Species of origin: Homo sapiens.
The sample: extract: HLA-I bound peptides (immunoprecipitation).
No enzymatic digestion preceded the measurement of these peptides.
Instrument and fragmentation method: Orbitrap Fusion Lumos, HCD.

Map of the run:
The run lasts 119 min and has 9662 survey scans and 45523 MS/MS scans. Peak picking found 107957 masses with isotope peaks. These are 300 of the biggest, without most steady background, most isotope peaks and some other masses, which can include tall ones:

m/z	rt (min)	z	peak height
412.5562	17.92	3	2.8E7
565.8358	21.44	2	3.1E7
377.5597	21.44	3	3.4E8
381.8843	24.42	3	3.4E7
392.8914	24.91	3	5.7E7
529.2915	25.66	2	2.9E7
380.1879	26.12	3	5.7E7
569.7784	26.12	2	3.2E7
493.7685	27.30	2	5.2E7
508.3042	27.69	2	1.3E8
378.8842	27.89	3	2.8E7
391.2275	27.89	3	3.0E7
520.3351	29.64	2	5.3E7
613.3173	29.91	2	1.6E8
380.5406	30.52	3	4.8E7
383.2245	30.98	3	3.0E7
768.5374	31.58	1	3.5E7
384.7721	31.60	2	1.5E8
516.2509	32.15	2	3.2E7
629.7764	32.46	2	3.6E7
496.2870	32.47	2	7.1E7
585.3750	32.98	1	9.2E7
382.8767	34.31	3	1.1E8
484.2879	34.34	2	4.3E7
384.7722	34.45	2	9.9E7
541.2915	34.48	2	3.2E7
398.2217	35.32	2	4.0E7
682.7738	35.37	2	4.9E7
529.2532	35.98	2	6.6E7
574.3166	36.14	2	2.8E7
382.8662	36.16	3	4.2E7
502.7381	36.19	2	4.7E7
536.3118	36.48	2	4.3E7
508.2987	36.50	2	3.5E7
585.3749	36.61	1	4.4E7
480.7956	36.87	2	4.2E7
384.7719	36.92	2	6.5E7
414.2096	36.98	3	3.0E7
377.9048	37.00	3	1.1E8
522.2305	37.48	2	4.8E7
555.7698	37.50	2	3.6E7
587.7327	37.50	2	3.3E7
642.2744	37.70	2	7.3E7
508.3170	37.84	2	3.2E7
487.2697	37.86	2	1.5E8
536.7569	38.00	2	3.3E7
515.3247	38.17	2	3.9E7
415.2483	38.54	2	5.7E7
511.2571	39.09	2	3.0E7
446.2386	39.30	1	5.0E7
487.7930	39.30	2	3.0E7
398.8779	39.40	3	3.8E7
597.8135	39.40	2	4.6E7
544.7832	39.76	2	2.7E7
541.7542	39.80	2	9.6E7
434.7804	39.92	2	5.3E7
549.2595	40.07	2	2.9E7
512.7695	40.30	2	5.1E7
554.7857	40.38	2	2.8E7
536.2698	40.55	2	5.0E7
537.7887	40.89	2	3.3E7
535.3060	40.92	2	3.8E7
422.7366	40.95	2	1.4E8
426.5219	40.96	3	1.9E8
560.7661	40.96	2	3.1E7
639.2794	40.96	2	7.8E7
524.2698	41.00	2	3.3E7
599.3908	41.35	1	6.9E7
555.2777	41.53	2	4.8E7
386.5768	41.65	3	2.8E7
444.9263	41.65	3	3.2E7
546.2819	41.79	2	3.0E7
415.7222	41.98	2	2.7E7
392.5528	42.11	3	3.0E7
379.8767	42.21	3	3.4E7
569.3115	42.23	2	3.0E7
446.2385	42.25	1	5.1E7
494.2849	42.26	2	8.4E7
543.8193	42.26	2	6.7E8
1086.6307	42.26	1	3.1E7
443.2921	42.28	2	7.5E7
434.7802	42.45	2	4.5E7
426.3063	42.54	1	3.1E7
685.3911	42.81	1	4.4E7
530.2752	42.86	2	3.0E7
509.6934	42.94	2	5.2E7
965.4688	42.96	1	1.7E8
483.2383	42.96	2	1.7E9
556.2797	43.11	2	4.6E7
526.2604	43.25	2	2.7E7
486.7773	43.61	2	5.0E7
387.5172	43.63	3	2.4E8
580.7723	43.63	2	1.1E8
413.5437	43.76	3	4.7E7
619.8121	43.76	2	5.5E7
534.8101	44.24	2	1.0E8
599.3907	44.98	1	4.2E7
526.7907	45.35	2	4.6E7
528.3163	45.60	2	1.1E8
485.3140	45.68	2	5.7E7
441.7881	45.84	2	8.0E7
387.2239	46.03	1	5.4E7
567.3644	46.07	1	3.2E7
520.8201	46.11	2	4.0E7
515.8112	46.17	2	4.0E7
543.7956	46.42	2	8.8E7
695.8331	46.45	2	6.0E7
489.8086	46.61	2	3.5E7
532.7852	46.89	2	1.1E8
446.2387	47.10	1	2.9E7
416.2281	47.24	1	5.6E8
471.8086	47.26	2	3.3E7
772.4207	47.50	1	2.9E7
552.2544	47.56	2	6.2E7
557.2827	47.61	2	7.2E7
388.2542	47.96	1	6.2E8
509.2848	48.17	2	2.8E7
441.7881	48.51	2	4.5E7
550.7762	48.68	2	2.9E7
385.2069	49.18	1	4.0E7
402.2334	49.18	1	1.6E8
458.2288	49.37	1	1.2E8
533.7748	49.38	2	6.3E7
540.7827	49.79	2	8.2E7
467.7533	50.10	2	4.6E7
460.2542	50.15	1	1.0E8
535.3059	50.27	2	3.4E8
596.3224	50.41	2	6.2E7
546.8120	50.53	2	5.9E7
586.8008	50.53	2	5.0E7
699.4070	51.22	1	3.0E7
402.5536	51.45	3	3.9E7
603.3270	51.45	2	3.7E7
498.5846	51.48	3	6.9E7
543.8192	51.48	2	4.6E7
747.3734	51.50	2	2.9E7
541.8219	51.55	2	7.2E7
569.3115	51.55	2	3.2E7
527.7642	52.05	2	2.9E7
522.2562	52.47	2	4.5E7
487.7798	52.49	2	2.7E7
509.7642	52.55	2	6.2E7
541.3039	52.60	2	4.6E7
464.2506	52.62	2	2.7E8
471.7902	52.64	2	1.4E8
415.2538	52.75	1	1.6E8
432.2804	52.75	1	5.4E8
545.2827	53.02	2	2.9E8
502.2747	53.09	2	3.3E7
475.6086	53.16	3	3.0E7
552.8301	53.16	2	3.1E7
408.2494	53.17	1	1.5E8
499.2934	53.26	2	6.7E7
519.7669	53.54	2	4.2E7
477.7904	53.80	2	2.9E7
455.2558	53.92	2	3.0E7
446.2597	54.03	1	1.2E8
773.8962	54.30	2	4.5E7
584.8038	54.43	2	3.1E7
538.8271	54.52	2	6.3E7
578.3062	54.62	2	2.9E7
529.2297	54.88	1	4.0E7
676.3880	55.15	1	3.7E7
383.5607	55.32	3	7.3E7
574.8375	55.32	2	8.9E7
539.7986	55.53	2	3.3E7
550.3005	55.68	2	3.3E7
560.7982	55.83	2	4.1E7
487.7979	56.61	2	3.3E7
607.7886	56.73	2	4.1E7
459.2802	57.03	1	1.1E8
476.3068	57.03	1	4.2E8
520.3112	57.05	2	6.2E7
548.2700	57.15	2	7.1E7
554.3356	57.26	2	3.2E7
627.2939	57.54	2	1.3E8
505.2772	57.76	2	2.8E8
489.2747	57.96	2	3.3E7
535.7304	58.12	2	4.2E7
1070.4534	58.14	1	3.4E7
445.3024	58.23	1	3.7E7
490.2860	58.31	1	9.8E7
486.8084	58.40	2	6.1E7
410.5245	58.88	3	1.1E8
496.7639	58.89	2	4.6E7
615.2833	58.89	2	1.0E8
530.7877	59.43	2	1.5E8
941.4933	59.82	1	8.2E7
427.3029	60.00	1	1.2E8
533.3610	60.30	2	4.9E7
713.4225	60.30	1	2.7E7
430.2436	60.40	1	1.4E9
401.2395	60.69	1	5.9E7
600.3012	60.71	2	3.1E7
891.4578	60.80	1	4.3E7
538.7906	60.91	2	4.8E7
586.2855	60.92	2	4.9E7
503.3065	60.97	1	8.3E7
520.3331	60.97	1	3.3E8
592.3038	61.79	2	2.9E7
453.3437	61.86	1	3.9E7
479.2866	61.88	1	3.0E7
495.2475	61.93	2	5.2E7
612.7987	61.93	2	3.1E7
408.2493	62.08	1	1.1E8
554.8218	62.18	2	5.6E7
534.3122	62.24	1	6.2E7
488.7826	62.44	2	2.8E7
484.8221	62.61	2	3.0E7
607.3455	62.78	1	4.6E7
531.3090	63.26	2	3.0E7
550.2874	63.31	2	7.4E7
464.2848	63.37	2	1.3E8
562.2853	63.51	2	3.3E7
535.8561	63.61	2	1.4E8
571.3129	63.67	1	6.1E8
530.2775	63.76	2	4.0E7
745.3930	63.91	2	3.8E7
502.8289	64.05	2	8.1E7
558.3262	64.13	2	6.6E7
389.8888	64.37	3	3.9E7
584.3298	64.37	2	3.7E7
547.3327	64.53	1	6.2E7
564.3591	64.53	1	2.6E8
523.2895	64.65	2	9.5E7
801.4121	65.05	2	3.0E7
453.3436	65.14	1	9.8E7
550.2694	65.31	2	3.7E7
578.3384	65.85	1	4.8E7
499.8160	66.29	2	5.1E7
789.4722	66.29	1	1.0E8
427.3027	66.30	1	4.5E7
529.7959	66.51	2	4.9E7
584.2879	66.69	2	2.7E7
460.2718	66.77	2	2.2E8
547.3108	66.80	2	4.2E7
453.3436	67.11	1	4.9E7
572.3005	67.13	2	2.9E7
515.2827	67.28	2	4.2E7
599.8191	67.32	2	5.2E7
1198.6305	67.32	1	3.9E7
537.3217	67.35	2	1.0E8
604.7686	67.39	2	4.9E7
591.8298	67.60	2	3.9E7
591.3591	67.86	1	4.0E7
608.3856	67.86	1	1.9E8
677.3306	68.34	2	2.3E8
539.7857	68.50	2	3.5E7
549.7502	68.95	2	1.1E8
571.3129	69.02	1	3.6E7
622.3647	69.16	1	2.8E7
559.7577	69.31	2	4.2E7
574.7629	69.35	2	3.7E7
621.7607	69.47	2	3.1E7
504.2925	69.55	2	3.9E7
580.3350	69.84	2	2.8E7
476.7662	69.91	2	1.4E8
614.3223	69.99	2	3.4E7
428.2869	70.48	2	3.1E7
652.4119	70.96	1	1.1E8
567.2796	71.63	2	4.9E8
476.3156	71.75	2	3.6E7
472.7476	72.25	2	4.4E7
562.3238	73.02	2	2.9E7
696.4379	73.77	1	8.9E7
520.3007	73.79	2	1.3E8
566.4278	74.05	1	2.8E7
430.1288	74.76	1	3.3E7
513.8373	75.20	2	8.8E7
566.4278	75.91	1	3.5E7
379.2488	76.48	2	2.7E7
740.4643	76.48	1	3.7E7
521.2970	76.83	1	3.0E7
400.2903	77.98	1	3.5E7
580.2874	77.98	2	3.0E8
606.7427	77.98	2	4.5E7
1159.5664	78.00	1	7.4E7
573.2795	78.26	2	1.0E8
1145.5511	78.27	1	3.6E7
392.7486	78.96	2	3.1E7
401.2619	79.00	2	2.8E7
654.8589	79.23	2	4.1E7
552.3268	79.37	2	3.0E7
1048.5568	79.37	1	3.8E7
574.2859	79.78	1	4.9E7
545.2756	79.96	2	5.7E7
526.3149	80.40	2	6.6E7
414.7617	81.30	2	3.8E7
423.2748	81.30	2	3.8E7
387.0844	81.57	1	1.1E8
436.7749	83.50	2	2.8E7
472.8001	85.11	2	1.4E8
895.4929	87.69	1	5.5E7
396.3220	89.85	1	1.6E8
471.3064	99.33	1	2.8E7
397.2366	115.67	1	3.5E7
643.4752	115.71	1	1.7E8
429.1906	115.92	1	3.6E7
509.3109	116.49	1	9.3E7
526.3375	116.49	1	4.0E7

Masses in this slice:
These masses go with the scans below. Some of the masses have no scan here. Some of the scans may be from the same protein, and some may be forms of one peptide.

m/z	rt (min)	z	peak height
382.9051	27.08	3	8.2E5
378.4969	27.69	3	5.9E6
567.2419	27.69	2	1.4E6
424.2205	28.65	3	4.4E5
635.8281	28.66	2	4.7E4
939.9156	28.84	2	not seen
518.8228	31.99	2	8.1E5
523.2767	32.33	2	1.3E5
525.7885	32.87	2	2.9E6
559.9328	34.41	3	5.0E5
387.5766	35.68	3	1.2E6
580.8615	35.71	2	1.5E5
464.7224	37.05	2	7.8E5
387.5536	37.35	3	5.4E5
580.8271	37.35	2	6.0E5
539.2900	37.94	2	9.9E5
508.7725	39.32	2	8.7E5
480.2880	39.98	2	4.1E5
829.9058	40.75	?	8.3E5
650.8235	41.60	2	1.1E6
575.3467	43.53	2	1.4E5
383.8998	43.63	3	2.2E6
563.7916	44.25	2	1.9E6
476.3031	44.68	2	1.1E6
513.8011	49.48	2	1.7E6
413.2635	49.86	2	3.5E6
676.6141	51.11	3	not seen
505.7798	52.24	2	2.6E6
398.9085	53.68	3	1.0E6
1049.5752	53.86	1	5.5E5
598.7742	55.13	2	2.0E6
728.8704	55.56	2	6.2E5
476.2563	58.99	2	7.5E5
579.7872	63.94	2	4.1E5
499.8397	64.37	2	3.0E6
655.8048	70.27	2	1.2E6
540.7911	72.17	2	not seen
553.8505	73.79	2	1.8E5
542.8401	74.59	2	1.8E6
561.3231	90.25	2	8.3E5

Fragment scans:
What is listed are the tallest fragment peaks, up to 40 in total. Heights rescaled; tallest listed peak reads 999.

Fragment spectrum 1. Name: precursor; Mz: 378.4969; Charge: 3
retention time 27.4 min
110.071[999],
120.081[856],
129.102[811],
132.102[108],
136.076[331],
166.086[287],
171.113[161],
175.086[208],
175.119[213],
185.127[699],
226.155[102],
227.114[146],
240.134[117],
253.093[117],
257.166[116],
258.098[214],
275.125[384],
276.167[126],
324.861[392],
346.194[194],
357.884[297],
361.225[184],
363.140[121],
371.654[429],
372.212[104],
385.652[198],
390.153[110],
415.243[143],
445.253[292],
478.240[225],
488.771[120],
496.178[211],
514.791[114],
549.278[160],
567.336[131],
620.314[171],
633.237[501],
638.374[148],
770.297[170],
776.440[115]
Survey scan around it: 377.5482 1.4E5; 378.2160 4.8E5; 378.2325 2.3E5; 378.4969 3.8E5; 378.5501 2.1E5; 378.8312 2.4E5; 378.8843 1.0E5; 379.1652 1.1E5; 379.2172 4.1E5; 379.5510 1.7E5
Annotated peaks: 166.086 y1, 275.125 b2, 390.153 b3, 633.237 b5, 770.297 b6, 385.652 b6(2+), 496.178 int(HDQD), 110.071 imm H, 120.081 imm F
Sequences that fit:
* HHDQDHPTF (0.99)
Source protein: Alpha-1-antitrypsin (SERPINA1, P01009)

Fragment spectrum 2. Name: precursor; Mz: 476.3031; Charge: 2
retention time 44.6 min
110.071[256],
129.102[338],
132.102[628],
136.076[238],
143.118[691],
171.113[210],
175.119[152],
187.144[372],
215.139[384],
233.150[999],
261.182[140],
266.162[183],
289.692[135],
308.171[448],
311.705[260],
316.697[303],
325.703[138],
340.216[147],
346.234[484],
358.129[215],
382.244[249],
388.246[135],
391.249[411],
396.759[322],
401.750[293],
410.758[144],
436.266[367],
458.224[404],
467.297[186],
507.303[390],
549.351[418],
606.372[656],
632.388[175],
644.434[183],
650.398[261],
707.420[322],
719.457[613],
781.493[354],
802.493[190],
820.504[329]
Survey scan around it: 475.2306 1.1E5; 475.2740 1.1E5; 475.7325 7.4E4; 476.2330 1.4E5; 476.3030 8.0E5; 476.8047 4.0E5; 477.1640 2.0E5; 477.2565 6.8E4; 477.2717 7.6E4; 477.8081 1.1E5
Annotated peaks: 132.102 y1, 233.150 y2, 346.234 y3, 644.434 y6, 781.493 y7, 391.249 y7(2+), 171.113 b2, 308.171 b3, 436.266 b4, 507.303 b5, 606.372 b6, 719.457 b7, 820.504 b8, 410.758 b8(2+), 215.139 y2-H2O, 382.244 y7-H2O(2+), 802.493 b8-H2O, 401.750 b8-H2O(2+), 143.118 a2, 467.297 p-H2O(2+), 266.162 int(HK), 110.071 imm H
Sequences that fit:
* AVHKAVLTI (0.99)
Source protein: Alpha-1-antitrypsin (SERPINA1, P01009)

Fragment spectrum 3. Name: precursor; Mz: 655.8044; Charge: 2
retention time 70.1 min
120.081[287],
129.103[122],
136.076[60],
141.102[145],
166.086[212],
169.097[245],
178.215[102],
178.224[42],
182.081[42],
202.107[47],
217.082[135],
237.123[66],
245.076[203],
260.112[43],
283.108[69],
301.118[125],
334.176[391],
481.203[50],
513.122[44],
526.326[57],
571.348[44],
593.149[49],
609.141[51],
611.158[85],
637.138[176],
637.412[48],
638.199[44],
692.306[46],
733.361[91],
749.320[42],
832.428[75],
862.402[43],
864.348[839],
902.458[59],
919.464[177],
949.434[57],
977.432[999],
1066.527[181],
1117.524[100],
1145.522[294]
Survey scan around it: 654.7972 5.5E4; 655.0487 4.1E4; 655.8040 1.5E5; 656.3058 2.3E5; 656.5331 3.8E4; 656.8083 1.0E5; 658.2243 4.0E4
Annotated peaks: 166.086 y1, 237.123 y2, 334.176 y3, 832.428 y8, 919.464 y9, 1066.527 y10, 245.076 b2, 692.306 b6, 749.320 b7, 864.348 b8, 977.432 b9, 1145.522 b11, 217.082 a2, 949.434 a9, 1117.524 a11, 141.102 int(PA-CO), 169.097 int(PA), 120.081 imm F
Sequences that fit:
* DEFSGRGDLPAF (0.99)
Source protein: Cytochrome P450 2E1 (CYP2E1, P05181)

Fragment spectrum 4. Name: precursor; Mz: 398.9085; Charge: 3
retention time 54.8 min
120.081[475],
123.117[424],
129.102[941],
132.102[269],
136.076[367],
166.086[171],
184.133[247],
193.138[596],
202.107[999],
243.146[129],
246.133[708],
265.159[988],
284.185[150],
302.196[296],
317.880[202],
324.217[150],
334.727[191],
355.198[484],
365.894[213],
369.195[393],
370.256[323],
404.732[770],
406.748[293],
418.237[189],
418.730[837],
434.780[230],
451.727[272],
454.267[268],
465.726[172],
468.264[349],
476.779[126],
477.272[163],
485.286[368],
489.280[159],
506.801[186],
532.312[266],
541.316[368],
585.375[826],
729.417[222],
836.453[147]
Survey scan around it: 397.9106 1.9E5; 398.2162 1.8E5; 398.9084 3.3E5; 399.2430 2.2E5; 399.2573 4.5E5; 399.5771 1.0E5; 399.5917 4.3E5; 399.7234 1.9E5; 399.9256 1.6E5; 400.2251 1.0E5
Annotated peaks: 132.102 y1, 369.195 b5(2+), 836.453 b6, 418.730 b6(2+), 468.264 b7(2+), 532.312 b8(2+), 120.081 imm F, 136.076 imm Y
Sequences that fit:
* RRFNYVVKL (0.99)
Source protein: F-box only protein 25 (FBXO25, Q8TCJ0)

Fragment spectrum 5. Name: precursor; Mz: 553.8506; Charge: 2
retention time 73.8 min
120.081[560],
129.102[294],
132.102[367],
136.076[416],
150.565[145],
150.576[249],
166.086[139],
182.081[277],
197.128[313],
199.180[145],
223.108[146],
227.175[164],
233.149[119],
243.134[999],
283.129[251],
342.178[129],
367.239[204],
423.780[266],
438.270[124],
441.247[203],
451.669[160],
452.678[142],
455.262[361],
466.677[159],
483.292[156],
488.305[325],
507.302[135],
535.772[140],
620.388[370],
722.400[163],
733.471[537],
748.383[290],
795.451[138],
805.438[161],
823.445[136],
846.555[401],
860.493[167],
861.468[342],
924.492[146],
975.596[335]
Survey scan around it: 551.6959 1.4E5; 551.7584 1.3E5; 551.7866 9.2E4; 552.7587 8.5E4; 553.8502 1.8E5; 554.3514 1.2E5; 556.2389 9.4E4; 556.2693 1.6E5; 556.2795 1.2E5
Annotated peaks: 132.102 y1, 507.302 b4, 620.388 b5, 733.471 b6, 367.239 b6(2+), 846.555 b7, 423.780 b7(2+), 975.596 b8, 488.305 b8(2+), 243.134 y2-H2O
Sequences that fit:
* KQHILLLEI (0.90)
Source protein: Toll-like receptor 2 (TLR2, O60603)

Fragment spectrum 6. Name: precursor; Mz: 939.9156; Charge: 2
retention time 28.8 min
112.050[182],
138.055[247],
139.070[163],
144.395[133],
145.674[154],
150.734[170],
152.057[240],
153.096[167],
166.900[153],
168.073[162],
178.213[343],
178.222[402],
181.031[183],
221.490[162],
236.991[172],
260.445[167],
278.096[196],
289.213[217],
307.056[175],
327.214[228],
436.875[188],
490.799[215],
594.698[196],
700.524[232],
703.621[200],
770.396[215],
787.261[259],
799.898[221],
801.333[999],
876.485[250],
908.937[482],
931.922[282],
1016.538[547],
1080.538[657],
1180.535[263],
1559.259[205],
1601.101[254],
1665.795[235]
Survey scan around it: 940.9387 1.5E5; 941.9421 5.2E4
Annotated peaks: no assignments
Sequences that fit: none found

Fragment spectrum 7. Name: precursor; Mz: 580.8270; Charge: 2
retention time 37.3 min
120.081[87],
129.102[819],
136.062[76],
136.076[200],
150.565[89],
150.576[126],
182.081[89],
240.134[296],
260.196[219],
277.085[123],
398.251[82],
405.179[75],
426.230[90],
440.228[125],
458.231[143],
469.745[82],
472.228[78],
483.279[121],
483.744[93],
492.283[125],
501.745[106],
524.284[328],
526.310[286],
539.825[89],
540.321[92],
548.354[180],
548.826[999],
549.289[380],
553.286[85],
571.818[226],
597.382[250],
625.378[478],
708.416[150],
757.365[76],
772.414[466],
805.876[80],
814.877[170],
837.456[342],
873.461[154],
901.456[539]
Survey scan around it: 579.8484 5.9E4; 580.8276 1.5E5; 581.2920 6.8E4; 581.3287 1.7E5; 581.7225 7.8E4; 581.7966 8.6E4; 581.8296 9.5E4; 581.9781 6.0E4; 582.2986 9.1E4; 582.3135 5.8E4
Annotated peaks: 260.196 y2, 398.251 b3, 526.310 b4, 625.378 b5, 772.414 b6, 901.456 b7, 708.416 b6-CH4SO, 837.456 b7-CH4SO, 597.382 a5, 873.461 a7, 548.826 p-CH4SO(2+), 571.818 p-H2O(2+), 405.179 int(M[Oxidation]EK)
Sequences that fit:
* RQIQVM[Oxidation]EKL (0.99)
Source protein: Rho family-interacting cell polarization regulator 2 (RIPOR2, Q9Y4F9)

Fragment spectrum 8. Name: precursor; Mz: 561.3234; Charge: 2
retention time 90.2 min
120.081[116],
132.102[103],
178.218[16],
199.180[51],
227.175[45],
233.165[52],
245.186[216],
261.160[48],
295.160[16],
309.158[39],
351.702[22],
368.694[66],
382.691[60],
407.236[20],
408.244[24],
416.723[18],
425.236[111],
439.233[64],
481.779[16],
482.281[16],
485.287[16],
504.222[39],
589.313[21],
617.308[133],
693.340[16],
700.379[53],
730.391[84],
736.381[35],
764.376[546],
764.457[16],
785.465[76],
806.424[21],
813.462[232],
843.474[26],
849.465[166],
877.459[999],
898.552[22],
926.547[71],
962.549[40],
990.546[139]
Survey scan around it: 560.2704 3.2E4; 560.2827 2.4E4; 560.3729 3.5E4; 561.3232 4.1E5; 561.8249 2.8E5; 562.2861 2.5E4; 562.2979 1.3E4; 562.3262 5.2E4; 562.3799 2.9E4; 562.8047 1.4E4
Annotated peaks: 132.102 y1, 245.186 y2, 504.222 b4, 617.308 b5, 309.158 b5(2+), 764.376 b6, 382.691 b6(2+), 877.459 b7, 439.233 b7(2+), 990.546 b8, 227.175 y2-H2O, 700.379 b6-CH4SO, 813.462 b7-CH4SO, 926.547 b8-CH4SO, 589.313 a5, 736.381 a6, 849.465 a7, 962.549 a8, 233.165 int(LF-CO), 261.160 int(LF), 120.081 imm F
Sequences that fit:
* ARM[Oxidation]ELFLLL (0.99)
Source protein: Cytochrome P450 2E1 (CYP2E1, P05181)

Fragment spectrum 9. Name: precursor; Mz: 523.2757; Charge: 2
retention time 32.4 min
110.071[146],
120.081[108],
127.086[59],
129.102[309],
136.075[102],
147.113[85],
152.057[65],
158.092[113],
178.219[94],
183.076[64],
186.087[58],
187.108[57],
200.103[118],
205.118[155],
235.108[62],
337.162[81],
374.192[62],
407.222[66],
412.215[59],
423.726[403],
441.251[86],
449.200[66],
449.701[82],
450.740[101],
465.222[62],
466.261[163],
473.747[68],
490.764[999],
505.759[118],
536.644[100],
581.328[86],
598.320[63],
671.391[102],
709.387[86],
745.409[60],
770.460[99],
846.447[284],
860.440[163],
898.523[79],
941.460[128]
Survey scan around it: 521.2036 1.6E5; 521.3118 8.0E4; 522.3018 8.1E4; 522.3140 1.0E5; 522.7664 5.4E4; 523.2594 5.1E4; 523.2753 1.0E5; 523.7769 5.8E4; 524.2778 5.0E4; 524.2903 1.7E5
Annotated peaks: 205.118 y2, 581.328 y5, 709.387 y6, 846.447 y7, 423.726 y7(2+), 200.103 b2, 337.162 b3, 465.222 b4, 187.108 y2-H2O, 183.076 b2-NH3, 412.215 b7-H2O(2+), 110.071 imm H, 120.081 imm F
Sequences that fit:
* AQHQKTFSV (0.99)
Source protein: Exocyst complex component 6 (EXOC6, Q8TAG9)

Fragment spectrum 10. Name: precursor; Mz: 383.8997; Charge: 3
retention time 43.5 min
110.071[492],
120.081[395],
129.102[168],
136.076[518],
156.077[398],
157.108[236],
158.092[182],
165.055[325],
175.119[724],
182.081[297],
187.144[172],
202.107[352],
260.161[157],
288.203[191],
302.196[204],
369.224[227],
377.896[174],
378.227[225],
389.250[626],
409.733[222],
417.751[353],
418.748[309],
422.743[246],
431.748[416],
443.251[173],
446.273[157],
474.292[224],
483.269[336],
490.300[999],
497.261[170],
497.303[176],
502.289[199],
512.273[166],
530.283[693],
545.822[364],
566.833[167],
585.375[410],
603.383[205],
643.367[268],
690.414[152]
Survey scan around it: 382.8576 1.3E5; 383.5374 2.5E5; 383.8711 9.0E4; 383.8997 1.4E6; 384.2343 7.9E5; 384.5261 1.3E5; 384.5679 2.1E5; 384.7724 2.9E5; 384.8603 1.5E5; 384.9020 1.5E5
Annotated peaks: 175.119 y1, 288.203 y2, 389.250 y3, 490.300 y4, 603.383 y5, 302.196 y5(2+), 690.414 y6, 157.108 b2(2+), 431.748 b7(2+), 158.092 y1-NH3, 585.375 y5-H2O, 443.251 b3-NH3, 530.283 b4-NH3, 643.367 b5-NH3, 422.743 b7-H2O(2+), 377.896 p-H2O(3+), 378.227 p-NH3(3+), 120.081 imm F
Sequences that fit:
* RRFSLTTLR (0.99)
Source protein: Cytochrome P450 2E1 (CYP2E1, P05181) (or a close relative)

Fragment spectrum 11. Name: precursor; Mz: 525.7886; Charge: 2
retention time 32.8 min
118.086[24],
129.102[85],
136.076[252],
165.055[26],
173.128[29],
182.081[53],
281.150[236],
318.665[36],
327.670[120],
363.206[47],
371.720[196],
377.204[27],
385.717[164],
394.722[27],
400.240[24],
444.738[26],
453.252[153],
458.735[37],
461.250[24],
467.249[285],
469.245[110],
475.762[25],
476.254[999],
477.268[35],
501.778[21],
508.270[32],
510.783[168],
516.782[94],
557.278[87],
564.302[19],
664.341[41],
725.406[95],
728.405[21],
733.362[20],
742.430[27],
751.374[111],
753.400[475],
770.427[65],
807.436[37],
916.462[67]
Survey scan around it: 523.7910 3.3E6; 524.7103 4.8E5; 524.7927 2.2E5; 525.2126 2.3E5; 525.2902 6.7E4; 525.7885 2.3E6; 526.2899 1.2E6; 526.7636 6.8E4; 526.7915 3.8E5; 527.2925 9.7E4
Annotated peaks: 118.086 y1, 281.150 y2, 477.268 y4, 564.302 y5, 807.436 y7, 400.240 b3, 770.427 b7, 385.717 b7(2+), 467.249 b8(2+), 557.278 b5-NH3, 327.670 b6-NH3(2+), 753.400 b7-NH3, 377.204 b7-NH3(2+), 916.462 b8-NH3, 458.735 b8-NH3(2+), 742.430 a7, 516.782 p-H2O(2+), 136.076 imm Y
Sequences that fit:
* SRRSSPVYV (0.99)
Source protein: Protein-glutamine gamma-glutamyltransferase 2 (TGM2, P21980)

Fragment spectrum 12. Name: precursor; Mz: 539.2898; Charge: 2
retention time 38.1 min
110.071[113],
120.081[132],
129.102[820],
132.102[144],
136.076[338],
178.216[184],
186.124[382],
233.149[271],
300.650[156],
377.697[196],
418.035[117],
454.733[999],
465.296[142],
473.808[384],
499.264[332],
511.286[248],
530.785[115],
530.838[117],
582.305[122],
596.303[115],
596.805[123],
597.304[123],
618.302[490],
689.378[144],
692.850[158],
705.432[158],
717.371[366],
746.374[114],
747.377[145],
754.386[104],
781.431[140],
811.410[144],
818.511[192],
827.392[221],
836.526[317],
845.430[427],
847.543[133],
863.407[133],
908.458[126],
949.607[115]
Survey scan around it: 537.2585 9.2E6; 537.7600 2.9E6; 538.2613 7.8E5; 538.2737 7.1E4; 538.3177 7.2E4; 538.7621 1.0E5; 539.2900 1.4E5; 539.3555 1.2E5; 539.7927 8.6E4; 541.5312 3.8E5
Annotated peaks: 132.102 y1, 233.149 y2, 618.302 b5, 717.371 b6, 845.430 b7, 300.650 b5-H2O(2+), 781.431 b7-CH4SO, 689.378 a6
Sequences that fit:
* RQVSM[Oxidation]VQTL (0.99)
Source protein: Rho family-interacting cell polarization regulator 2 (RIPOR2, Q9Y4F9)

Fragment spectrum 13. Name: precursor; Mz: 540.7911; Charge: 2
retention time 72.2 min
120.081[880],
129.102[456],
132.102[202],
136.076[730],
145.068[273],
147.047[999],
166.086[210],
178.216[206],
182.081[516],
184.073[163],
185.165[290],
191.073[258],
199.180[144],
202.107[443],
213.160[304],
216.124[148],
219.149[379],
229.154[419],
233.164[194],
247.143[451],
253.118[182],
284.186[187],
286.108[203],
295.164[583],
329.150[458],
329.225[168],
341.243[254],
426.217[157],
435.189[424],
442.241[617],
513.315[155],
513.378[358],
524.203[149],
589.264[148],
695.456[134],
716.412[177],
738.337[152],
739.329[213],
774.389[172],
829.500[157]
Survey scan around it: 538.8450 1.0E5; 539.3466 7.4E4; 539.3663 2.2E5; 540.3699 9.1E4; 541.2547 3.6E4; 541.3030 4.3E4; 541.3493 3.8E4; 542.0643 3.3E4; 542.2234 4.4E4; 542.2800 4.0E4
Annotated peaks: no assignments
Sequences that fit: no confident match

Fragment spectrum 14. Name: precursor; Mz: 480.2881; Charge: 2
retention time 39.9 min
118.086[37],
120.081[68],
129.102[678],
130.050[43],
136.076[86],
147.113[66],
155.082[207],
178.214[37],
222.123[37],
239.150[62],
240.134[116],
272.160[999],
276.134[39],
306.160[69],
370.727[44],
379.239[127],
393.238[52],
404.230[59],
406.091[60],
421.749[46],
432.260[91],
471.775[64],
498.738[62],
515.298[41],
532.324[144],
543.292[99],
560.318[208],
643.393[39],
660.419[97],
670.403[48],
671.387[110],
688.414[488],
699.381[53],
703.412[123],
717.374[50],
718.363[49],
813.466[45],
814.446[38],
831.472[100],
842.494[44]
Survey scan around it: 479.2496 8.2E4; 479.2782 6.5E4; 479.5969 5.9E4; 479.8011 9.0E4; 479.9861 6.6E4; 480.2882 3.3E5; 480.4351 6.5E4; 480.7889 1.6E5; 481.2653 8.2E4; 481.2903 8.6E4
Annotated peaks: 118.086 y1, 272.160 y3, 703.412 y7, 831.472 y8, 404.230 b3, 532.324 b4, 688.414 b6, 393.238 b7(2+), 842.494 b8, 421.749 b8(2+), 814.446 y8-NH3, 239.150 b2-H2O, 240.134 b2-NH3, 515.298 b4-NH3, 670.403 b6-H2O, 671.387 b6-NH3, 660.419 a6, 471.775 p-NH3(2+), 155.082 int(PG), 276.134 int(QF), 432.260 int(FKGV), 120.081 imm F
Sequences that fit:
* KQFKGVPGV (0.99)
Source protein: S-adenosyl-L-methionine-dependent tRNA 4-demethylwyosine synthase TYW1 (TYW1, Q9NV66) (or a close relative)

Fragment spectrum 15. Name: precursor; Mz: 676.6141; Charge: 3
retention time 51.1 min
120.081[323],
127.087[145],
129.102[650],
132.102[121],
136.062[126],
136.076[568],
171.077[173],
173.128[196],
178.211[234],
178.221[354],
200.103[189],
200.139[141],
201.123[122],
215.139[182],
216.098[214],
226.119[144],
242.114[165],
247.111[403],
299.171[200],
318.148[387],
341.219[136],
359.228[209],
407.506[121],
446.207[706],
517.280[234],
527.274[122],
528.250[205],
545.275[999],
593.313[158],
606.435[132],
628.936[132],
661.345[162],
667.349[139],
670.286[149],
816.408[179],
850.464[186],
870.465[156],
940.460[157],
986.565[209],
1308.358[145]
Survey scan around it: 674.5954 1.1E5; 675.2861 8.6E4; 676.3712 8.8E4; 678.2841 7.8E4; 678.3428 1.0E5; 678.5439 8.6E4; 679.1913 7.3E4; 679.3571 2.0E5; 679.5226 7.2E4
Annotated peaks: no assignments
Sequences that fit: not identified

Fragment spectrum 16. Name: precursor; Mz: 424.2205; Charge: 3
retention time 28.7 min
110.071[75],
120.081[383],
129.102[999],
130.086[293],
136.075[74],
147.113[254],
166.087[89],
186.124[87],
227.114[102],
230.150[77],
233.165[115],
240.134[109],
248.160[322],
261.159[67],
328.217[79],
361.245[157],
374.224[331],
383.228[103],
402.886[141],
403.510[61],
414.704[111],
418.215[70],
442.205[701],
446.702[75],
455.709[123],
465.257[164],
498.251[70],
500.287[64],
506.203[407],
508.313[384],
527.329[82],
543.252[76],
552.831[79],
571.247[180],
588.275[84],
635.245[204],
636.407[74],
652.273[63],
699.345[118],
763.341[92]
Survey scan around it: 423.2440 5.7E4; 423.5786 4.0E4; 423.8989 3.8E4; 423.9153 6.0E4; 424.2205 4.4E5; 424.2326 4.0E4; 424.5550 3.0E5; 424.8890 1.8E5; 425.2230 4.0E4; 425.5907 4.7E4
Annotated peaks: 147.113 y1, 248.160 y2, 361.245 y3, 508.313 y4, 636.407 y5, 383.228 y6(2+), 506.203 b4, 635.245 b5, 763.341 b6, 455.709 b7(2+), 129.102 y1-H2O, 130.086 y1-NH3, 230.150 y2-H2O, 374.224 y6-H2O(2+), 227.114 b2-NH3, 442.205 b4-CH4SO, 571.247 b5-CH4SO, 699.345 b6-CH4SO, 446.702 b7-H2O(2+), 402.886 p-CH4SO(3+), 418.215 p-H2O(3+), 233.165 int(FL-CO), 261.159 int(FL), 120.081 imm F
Sequences that fit:
* SRM[Oxidation]DEKFLTK (0.99)
Source protein: Centrosome-associated protein 350 (CEP350, Q5VT06)

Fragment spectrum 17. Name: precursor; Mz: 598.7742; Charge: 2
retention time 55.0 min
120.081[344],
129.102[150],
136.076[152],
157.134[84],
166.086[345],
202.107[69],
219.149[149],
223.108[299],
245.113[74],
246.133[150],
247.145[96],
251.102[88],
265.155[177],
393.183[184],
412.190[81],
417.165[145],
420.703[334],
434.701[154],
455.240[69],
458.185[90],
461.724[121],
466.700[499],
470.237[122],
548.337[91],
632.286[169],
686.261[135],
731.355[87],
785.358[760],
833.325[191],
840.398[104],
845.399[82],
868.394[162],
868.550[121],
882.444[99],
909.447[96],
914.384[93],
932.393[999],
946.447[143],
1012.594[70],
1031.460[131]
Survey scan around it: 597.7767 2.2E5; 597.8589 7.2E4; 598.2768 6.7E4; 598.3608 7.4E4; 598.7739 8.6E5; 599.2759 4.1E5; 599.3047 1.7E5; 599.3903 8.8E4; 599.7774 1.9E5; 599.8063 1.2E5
Annotated peaks: 166.086 y1, 265.155 y2, 412.190 y3, 247.145 b2, 455.240 b4, 785.358 b7, 393.183 b7(2+), 932.393 b8, 466.700 b8(2+), 1031.460 b9, 868.394 b8-CH4SO, 914.384 b8-H2O, 458.185 b8-NH3(2+), 219.149 a2, 120.081 imm F
Sequences that fit:
* VFAHTDNM[Oxidation]VF (0.99)
Source protein: N-acetyllactosaminide beta-1,3-N-acetylglucosaminyltransferase 3 (B3GNT3, Q9Y2A9)

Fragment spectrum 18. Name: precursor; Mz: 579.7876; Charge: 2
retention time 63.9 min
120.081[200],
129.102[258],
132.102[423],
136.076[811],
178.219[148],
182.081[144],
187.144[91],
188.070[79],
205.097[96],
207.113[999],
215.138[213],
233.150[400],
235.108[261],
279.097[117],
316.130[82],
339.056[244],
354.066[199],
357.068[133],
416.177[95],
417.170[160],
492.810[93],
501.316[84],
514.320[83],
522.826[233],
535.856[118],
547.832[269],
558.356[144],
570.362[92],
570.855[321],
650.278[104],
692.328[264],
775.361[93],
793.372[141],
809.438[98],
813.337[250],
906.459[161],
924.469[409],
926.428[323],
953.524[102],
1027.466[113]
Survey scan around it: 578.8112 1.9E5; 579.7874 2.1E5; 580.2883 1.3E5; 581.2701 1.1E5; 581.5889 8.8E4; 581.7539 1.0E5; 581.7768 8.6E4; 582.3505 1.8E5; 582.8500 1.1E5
Annotated peaks: 132.102 y1, 233.150 y2, 809.438 y7, 924.469 y8, 235.108 b2, 650.278 b6, 813.337 b7, 926.428 b8, 1027.466 b9, 215.138 y2-H2O, 906.459 y8-H2O, 207.113 a2, 279.097 int(YD), 416.177 int(DGKD), 136.076 imm Y
Sequences that fit:
* AYDGKDYLTL (0.99)
Source protein: HLA class I histocompatibility antigen, alpha chain E (HLA-E, P13747)

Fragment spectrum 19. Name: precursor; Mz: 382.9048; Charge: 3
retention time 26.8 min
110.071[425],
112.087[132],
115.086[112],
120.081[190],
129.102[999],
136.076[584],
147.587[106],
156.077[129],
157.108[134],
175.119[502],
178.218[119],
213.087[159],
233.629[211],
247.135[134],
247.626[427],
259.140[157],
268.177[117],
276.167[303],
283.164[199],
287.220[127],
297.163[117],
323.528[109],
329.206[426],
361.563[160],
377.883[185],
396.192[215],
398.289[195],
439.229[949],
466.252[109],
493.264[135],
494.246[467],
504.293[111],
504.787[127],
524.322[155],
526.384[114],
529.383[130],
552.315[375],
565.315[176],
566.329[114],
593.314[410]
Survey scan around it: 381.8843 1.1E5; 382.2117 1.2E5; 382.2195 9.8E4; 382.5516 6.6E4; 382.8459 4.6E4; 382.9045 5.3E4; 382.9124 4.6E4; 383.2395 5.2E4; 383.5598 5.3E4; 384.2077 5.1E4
Annotated peaks: no assignments
Sequences that fit: unassigned

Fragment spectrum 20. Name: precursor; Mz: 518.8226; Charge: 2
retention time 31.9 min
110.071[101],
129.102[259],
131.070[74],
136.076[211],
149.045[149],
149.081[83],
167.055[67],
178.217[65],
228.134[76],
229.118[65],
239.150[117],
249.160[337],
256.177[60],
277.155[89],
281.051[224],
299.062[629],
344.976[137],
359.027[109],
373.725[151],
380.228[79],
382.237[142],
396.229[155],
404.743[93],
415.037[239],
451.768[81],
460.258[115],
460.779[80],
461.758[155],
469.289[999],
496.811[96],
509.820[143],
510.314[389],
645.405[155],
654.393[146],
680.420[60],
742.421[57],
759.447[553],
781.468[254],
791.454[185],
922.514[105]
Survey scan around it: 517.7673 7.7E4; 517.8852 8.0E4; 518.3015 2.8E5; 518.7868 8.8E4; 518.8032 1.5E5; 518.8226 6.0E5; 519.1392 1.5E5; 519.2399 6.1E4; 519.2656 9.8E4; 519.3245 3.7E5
Annotated peaks: 680.420 y6, 781.468 y7, 469.289 y8(2+), 256.177 b2, 382.237 b6(2+), 460.779 y8-NH3(2+), 239.150 b2-NH3, 373.725 b6-NH3(2+), 451.768 b8-NH3(2+), 509.820 p-H2O(2+), 510.314 p-NH3(2+), 110.071 imm H
Sequences that fit:
* VRTHIRVGV (0.99)
Source protein: Guanine nucleotide-binding protein-like 3-like protein (GNL3L, Q9NVN8)

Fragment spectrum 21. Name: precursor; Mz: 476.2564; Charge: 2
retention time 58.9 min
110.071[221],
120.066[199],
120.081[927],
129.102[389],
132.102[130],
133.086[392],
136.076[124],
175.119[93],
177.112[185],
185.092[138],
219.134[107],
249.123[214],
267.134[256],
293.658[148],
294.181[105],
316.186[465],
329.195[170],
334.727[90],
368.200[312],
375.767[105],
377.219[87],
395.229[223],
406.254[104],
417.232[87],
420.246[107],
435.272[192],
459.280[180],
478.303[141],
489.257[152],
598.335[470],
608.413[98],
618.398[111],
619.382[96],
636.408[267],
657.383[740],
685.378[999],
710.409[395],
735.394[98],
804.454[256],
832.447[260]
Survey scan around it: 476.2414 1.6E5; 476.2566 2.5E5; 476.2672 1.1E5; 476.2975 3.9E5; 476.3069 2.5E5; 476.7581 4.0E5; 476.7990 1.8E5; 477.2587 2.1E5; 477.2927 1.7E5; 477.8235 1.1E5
Annotated peaks: 120.066 y1, 267.134 y2, 489.257 b4, 293.658 b5(2+), 685.378 b6, 832.447 b7, 249.123 y2-H2O, 657.383 a6, 804.454 a7, 120.081 imm F
Sequences that fit:
* QRFGPVFT (0.98)
Source protein: Cytochrome P450 2E1 (CYP2E1, P05181)
Likely co-fragmented peptide: KIPPVTPSI, 2+, precursor 476.30. Ions: 132.102 y1, 219.134 y2, 316.186 y3, 417.232 y4, 636.408 b6, 710.409 y7

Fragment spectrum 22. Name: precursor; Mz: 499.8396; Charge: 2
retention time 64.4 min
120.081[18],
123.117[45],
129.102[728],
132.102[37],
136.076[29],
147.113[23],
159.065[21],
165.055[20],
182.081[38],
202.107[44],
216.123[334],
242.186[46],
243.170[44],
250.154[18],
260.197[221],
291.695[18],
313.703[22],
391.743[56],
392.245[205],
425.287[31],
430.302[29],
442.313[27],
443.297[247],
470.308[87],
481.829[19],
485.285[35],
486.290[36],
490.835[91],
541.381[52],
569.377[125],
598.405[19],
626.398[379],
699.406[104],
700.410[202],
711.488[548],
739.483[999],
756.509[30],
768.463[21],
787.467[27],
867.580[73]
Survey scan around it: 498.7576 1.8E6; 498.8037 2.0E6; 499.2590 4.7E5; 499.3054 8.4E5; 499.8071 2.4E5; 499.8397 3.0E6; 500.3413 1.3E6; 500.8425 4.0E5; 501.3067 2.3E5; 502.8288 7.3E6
Annotated peaks: 132.102 y1, 260.197 y2, 430.302 y4, 470.308 b4, 569.377 b5, 626.398 b6, 313.703 b6(2+), 739.483 b7, 867.580 b8, 242.186 y2-H2O, 243.170 y2-NH3, 425.287 b8-H2O(2+), 442.313 a4, 541.381 a5, 598.405 a6, 711.488 a7, 490.835 p-H2O(2+)
Sequences that fit:
* RSLIVGLKI (0.99)
Source protein: Protein-glutamine gamma-glutamyltransferase 2 (TGM2, P21980)

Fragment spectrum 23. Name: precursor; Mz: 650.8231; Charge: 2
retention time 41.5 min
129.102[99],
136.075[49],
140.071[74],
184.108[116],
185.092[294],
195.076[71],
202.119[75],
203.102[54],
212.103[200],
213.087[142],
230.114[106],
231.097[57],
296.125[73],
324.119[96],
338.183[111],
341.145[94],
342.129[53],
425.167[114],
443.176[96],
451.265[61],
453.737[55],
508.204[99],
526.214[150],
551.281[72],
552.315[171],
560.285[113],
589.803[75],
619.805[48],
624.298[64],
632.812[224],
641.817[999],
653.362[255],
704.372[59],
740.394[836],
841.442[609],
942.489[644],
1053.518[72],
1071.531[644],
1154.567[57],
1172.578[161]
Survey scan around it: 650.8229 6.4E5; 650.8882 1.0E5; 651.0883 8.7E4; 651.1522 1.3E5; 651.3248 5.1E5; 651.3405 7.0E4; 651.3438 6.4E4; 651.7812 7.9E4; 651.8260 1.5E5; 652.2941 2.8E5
Annotated peaks: 338.183 y2, 451.265 y3, 552.315 y4, 653.362 y5, 740.394 y6, 841.442 y7, 942.489 y8, 1071.531 y9, 1172.578 y10, 230.114 b3, 560.285 b11(2+), 1053.518 y9-H2O, 1154.567 y10-H2O, 212.103 b3-H2O, 341.145 b4-H2O, 551.281 b11-H2O(2+), 202.119 a3, 641.817 p-H2O(2+), 185.092 int(TT-H2O), 203.102 int(TT), 213.087 int(TE-H2O), 231.097 int(TE), 136.075 imm Y
Sequences that fit:
* AGTETTSTTLRY (0.99)
Source protein: Cytochrome P450 2E1 (CYP2E1, P05181) (or a close relative)

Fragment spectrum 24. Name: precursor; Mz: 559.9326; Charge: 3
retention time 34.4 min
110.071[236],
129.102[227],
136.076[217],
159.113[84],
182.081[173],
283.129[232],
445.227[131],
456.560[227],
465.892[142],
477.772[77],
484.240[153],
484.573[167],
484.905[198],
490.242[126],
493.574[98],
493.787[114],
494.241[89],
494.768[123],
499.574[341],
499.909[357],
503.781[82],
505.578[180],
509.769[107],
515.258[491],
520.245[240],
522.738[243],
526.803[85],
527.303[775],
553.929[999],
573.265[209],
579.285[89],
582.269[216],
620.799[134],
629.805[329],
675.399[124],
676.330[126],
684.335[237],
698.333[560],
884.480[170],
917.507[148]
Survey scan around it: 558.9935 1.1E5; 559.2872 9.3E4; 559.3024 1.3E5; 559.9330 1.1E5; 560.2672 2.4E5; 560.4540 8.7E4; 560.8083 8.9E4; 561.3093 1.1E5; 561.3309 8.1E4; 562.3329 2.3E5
Annotated peaks: 182.081 y1, 283.129 y2, 582.269 y9(2+), 515.258 b5, 522.738 b9(2+), 579.285 b10(2+), 629.805 b11(2+), 698.333 b12(2+), 573.265 y9-H2O(2+), 620.799 b11-H2O(2+), 159.113 a2, 553.929 p-H2O(3+), 110.071 imm H, 136.076 imm Y
Sequences that fit:
* SVGRDEREDITHTY (0.90)
Source protein: Protein-glutamine gamma-glutamyltransferase 2 (TGM2, P21980)

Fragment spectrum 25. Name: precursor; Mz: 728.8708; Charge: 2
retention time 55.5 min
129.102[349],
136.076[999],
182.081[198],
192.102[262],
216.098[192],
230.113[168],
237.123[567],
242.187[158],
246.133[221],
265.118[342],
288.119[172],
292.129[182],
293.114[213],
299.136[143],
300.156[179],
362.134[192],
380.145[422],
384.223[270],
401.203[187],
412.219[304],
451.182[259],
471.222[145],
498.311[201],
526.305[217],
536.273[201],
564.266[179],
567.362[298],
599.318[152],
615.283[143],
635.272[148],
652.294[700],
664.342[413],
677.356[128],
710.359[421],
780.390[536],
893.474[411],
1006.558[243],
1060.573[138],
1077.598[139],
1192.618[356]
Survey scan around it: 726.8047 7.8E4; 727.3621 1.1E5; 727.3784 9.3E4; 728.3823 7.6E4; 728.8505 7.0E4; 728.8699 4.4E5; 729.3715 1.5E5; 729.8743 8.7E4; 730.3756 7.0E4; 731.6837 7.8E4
Annotated peaks: 182.081 y1, 652.294 y6, 780.390 y7, 893.474 y8, 1006.558 y9, 1077.598 y10, 1192.618 y11, 265.118 b2, 380.145 b3, 451.182 b4, 564.266 b5, 677.356 b6, 1060.573 b10, 292.129 y2-H2O, 293.114 y2-NH3, 635.272 y6-NH3, 362.134 b3-H2O, 237.123 a2, 536.273 a5, 216.098 int(SQ), 242.187 int(LK), 288.119 int(TDA), 300.156 int(DAL), 384.223 int(KPSA), 401.203 int(TDAL), 471.222 int(PSASQ), 136.076 imm Y
Sequences that fit:
* YTDALLKPSASQY (0.99)
Source protein: Centrosome-associated protein 350 (CEP350, Q5VT06)

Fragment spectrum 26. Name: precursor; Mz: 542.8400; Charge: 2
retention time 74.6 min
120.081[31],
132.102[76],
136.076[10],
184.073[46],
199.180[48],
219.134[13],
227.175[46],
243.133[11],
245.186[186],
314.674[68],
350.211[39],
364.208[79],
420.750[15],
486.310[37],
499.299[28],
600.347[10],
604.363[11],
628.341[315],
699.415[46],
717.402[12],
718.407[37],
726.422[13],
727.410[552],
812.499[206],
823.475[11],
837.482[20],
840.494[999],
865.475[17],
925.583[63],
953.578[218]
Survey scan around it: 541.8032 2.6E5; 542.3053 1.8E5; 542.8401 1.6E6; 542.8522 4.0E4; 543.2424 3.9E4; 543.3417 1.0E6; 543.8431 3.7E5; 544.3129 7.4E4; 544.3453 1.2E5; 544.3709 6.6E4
Annotated peaks: 132.102 y1, 245.186 y2, 499.299 b4, 628.341 b5, 314.674 b5(2+), 727.410 b6, 364.208 b6(2+), 840.494 b7, 420.750 b7(2+), 953.578 b8, 227.175 y2-H2O, 823.475 b7-NH3, 600.347 a5, 699.415 a6, 812.499 a7, 925.583 a8
Sequences that fit:
* RLTQEVLLL (0.99)
Source protein: Myomegalin (PDE4DIP, Q5VU43)

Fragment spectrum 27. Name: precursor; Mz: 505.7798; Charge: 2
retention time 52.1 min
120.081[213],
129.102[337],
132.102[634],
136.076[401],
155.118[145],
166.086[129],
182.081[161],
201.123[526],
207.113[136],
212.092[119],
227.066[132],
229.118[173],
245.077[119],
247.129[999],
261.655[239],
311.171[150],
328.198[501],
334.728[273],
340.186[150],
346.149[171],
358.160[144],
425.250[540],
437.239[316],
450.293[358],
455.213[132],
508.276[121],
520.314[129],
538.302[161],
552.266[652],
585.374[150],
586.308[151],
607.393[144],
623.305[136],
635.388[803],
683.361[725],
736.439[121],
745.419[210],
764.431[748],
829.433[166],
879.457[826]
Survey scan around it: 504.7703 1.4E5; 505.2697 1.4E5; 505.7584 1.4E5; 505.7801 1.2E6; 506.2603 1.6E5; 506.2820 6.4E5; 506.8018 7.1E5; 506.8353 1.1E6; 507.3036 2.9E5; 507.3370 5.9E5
Annotated peaks: 132.102 y1, 247.129 y2, 586.308 y5, 683.361 y6, 328.198 b3, 425.250 b4, 261.655 b5(2+), 635.388 b6, 764.431 b7, 879.457 b8, 229.118 y2-H2O, 358.160 y3-H2O, 311.171 b3-NH3, 607.393 a6, 736.439 a7, 227.066 int(ED-H2O), 245.077 int(ED), 340.186 int(PLE), 437.239 int(PPLE), 455.213 int(PLED), 552.266 int(PPLED)
Sequences that fit:
* KQAPPLEDI (0.99)
Source protein: Mitogen-activated protein kinase kinase kinase 8 (MAP3K8, P41279)

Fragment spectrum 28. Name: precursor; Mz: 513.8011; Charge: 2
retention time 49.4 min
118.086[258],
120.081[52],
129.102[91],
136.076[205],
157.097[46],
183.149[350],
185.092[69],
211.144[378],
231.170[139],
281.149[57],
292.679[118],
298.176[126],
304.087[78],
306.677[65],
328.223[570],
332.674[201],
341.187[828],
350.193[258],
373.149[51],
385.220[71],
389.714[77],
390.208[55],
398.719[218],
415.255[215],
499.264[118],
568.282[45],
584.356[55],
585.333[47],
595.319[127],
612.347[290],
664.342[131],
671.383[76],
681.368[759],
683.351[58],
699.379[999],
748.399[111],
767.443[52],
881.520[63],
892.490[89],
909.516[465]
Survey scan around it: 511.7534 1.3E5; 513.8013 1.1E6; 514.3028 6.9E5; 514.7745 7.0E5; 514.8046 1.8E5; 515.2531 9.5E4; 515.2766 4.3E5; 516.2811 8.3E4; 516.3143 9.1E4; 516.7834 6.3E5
Annotated peaks: 118.086 y1, 231.170 y2, 328.223 y3, 415.255 y4, 385.220 b3, 499.264 b4, 612.347 b5, 306.677 b5(2+), 699.379 b6, 350.193 b6(2+), 398.719 b7(2+), 909.516 b8, 595.319 b5-NH3, 681.368 b6-H2O, 341.187 b6-H2O(2+), 389.714 b7-H2O(2+), 390.208 b7-NH3(2+), 892.490 b8-NH3, 584.356 a5, 671.383 a6, 881.520 a8, 157.097 int(SP-CO), 183.149 int(PL-CO), 185.092 int(SP), 211.144 int(PL), 298.176 int(ISP)
Sequences that fit:
* KQQNISPLV (0.99)
Source protein: Tumor necrosis factor ligand superfamily member 10 (TNFSF10, P50591)

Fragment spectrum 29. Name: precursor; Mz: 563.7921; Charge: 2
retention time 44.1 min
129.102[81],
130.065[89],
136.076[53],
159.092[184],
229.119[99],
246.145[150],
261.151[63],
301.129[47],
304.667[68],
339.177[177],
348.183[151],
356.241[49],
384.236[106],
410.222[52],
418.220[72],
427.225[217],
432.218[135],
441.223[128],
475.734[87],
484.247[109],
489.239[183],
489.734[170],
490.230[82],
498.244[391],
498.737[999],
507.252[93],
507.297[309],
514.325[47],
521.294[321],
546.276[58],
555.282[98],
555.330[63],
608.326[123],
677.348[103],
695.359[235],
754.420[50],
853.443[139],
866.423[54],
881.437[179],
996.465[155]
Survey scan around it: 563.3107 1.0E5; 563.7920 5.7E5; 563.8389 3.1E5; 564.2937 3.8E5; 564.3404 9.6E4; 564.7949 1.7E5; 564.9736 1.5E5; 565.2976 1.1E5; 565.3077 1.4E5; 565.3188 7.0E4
Annotated peaks: 246.145 y2, 384.236 b3, 521.294 b4, 261.151 b4(2+), 608.326 b5, 304.667 b5(2+), 695.359 b6, 348.183 b6(2+), 881.437 b7, 441.223 b7(2+), 498.244 b8(2+), 229.119 y2-NH3, 677.348 b6-H2O, 339.177 b6-H2O(2+), 489.239 b8-H2O(2+), 489.734 b8-NH3(2+), 356.241 a3, 853.443 a7, 555.282 p-NH3(2+), 301.129 int(WN), 159.092 imm W
Sequences that fit:
* RQVHSSWNL (0.99)
Source protein: Cytochrome P450 2E1 (CYP2E1, P05181)

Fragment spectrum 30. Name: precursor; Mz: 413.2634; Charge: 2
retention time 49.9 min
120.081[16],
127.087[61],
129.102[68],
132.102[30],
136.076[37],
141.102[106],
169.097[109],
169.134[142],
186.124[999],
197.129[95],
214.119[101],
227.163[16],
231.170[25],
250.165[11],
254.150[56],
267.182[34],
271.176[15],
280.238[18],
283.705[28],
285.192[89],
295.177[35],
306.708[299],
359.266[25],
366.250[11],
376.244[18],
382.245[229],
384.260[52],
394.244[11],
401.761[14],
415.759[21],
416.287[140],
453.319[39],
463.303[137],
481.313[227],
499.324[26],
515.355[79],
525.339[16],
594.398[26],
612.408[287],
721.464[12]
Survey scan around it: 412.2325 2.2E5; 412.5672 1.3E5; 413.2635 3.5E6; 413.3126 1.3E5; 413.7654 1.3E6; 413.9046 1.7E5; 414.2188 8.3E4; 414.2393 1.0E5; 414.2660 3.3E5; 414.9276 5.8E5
Annotated peaks: 132.102 y1, 231.170 y2, 359.266 y3, 416.287 y4, 515.355 y5, 612.408 y6, 306.708 y6(2+), 214.119 b2, 186.124 a2, 169.134 int(VP-CO), 197.129 int(VP), 254.150 int(PVG), 285.192 int(VGK), 382.245 int(PVGK), 384.260 int(VGKV), 481.313 int(PVGKV)
Sequences that fit:
* NVPVGKVL (0.99)
Source protein: E3 ubiquitin-protein ligase UBR5 (UBR5, O95071)

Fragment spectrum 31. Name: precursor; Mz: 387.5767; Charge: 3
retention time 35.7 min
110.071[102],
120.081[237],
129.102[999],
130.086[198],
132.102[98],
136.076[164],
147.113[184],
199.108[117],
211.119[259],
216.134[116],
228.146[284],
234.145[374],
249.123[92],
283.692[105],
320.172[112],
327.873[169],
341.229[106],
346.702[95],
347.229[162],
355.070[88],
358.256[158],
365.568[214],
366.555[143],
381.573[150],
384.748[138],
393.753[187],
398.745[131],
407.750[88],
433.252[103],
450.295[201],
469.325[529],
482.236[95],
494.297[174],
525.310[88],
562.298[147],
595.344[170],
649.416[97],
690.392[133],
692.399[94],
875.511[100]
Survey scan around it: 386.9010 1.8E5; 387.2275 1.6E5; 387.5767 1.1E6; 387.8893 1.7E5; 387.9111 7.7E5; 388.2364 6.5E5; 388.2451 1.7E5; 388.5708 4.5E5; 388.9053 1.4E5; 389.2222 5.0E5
Annotated peaks: 147.113 y1, 234.145 y2, 347.229 y3, 494.297 y4, 595.344 y5, 692.399 y6, 346.702 y6(2+), 228.146 b2, 341.229 b3, 469.325 b4, 283.692 b5(2+), 407.750 b7(2+), 129.102 y1-H2O, 130.086 y1-NH3, 216.134 y2-H2O, 211.119 b2-NH3, 649.416 b6-H2O, 398.745 b7-H2O(2+), 381.573 p-H2O(3+), 199.108 int(PT), 249.123 int(TF), 120.081 imm F
Sequences that fit:
* ARLKPTFISK (0.99)
Source protein: Cardiolipin synthase (CMP-forming) (CRLS1, Q9UJA2)

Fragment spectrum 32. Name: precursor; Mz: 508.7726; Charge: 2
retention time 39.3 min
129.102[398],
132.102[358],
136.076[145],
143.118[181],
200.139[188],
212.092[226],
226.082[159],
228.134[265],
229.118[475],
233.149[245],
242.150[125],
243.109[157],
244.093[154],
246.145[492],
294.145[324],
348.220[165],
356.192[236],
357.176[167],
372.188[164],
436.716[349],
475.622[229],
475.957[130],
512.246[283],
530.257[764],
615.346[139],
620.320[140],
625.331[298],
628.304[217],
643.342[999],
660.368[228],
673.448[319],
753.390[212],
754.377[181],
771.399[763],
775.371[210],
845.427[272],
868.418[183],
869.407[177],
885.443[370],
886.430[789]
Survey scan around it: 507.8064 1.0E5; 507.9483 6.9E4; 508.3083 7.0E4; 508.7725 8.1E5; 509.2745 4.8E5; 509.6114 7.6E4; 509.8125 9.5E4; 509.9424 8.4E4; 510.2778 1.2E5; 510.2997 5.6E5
Annotated peaks: 132.102 y1, 246.145 y2, 372.188 b3, 530.257 b5, 643.342 b6, 771.399 b7, 885.443 b8, 228.134 y2-H2O, 229.118 y2-NH3, 356.192 y3-H2O, 357.176 y3-NH3, 512.246 b5-H2O, 625.331 b6-H2O, 753.390 b7-H2O, 754.377 b7-NH3, 868.418 b8-NH3, 615.346 a6, 242.150 int(IQ), 243.109 int(QN), 244.093 int(QD)
Sequences that fit:
* KQDGTIQNL (0.99)
Source protein: Myomegalin (PDE4DIP, Q5VU43)

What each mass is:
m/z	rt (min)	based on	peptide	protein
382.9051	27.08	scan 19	unlabelled	-
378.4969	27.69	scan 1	HHDQDHPTF	SERPINA1
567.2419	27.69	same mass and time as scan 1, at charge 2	HHDQDHPTF	SERPINA1
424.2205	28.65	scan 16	SRM[Oxidation]DEKFLTK	CEP350
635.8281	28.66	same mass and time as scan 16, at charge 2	SRM[Oxidation]DEKFLTK	CEP350
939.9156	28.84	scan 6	unlabelled	-
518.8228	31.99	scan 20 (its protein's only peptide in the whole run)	VRTHIRVGV	GNL3L (rests on one peptide)
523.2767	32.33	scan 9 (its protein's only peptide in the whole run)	AQHQKTFSV	EXOC6 (rests on one peptide)
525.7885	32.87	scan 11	SRRSSPVYV	TGM2
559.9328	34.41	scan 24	SVGRDEREDITHTY	TGM2
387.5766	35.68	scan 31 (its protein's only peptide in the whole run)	ARLKPTFISK	CRLS1 (rests on one peptide)
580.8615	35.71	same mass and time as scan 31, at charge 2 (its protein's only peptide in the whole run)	ARLKPTFISK	CRLS1 (rests on one peptide)
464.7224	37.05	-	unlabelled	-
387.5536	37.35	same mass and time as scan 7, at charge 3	RQIQVM[Oxidation]EKL	RIPOR2
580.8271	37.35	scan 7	RQIQVM[Oxidation]EKL	RIPOR2
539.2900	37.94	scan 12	RQVSM[Oxidation]VQTL	RIPOR2
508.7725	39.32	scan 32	KQDGTIQNL	PDE4DIP
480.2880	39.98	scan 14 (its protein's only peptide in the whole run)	KQFKGVPGV	TYW1 (or a close relative) (rests on one peptide)
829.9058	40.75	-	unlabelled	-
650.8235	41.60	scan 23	AGTETTSTTLRY	CYP2E1 (or a close relative)
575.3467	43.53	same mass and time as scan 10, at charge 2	RRFSLTTLR	CYP2E1 (or a close relative)
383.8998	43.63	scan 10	RRFSLTTLR	CYP2E1 (or a close relative)
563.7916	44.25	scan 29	RQVHSSWNL	CYP2E1
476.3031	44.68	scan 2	AVHKAVLTI	SERPINA1
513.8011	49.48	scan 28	KQQNISPLV	TNFSF10
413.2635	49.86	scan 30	NVPVGKVL	UBR5
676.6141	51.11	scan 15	unlabelled	-
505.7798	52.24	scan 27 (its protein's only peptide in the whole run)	KQAPPLEDI	MAP3K8 (rests on one peptide)
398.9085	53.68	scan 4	RRFNYVVKL	FBXO25
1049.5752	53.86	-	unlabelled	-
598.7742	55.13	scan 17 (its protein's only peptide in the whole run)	VFAHTDNM[Oxidation]VF	B3GNT3 (rests on one peptide)
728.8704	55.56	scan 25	YTDALLKPSASQY	CEP350
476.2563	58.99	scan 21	QRFGPVFT	CYP2E1
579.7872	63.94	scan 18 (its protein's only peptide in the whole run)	AYDGKDYLTL	HLA-E (rests on one peptide)
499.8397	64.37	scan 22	RSLIVGLKI	TGM2
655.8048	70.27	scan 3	DEFSGRGDLPAF	CYP2E1
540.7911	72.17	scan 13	unlabelled	-
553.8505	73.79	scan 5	KQHILLLEI	TLR2
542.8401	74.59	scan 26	RLTQEVLLL	PDE4DIP
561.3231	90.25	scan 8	ARM[Oxidation]ELFLLL	CYP2E1

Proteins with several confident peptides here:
- Scans 1 and 2: 2 peptides of Alpha-1-antitrypsin (SERPINA1, P01009). These scans cover residues 39-47 and 356-364 of its 418 residues.
- Scans 3, 8, 10, 21, 23 and 29: 6 peptides of Cytochrome P450 2E1 (CYP2E1, P05181). These scans cover residues 24-32, 62-69, 95-106, 126-134, 299-310 and 443-451 of its 493 residues. 2 of the peptides could also come from a close relative.
- Scans 7 and 12: 2 peptides of Rho family-interacting cell polarization regulator 2 (RIPOR2, Q9Y4F9). These scans cover residues 778-786 and 908-916 of its 1068 residues.
- Scans 11, 22 and 24: 3 peptides of Protein-glutamine gamma-glutamyltransferase 2 (TGM2, P21980). These scans cover residues 212-220, 418-426 and 430-443 of its 687 residues.
- Scans 16 and 25: 2 peptides of Centrosome-associated protein 350 (CEP350, Q5VT06). These scans cover residues 806-818 and 1851-1860 of its 3117 residues.
- Scans 26 and 32: 2 peptides of Myomegalin (PDE4DIP, Q5VU43). These scans cover residues 278-286 and 829-837 of its 2346 residues.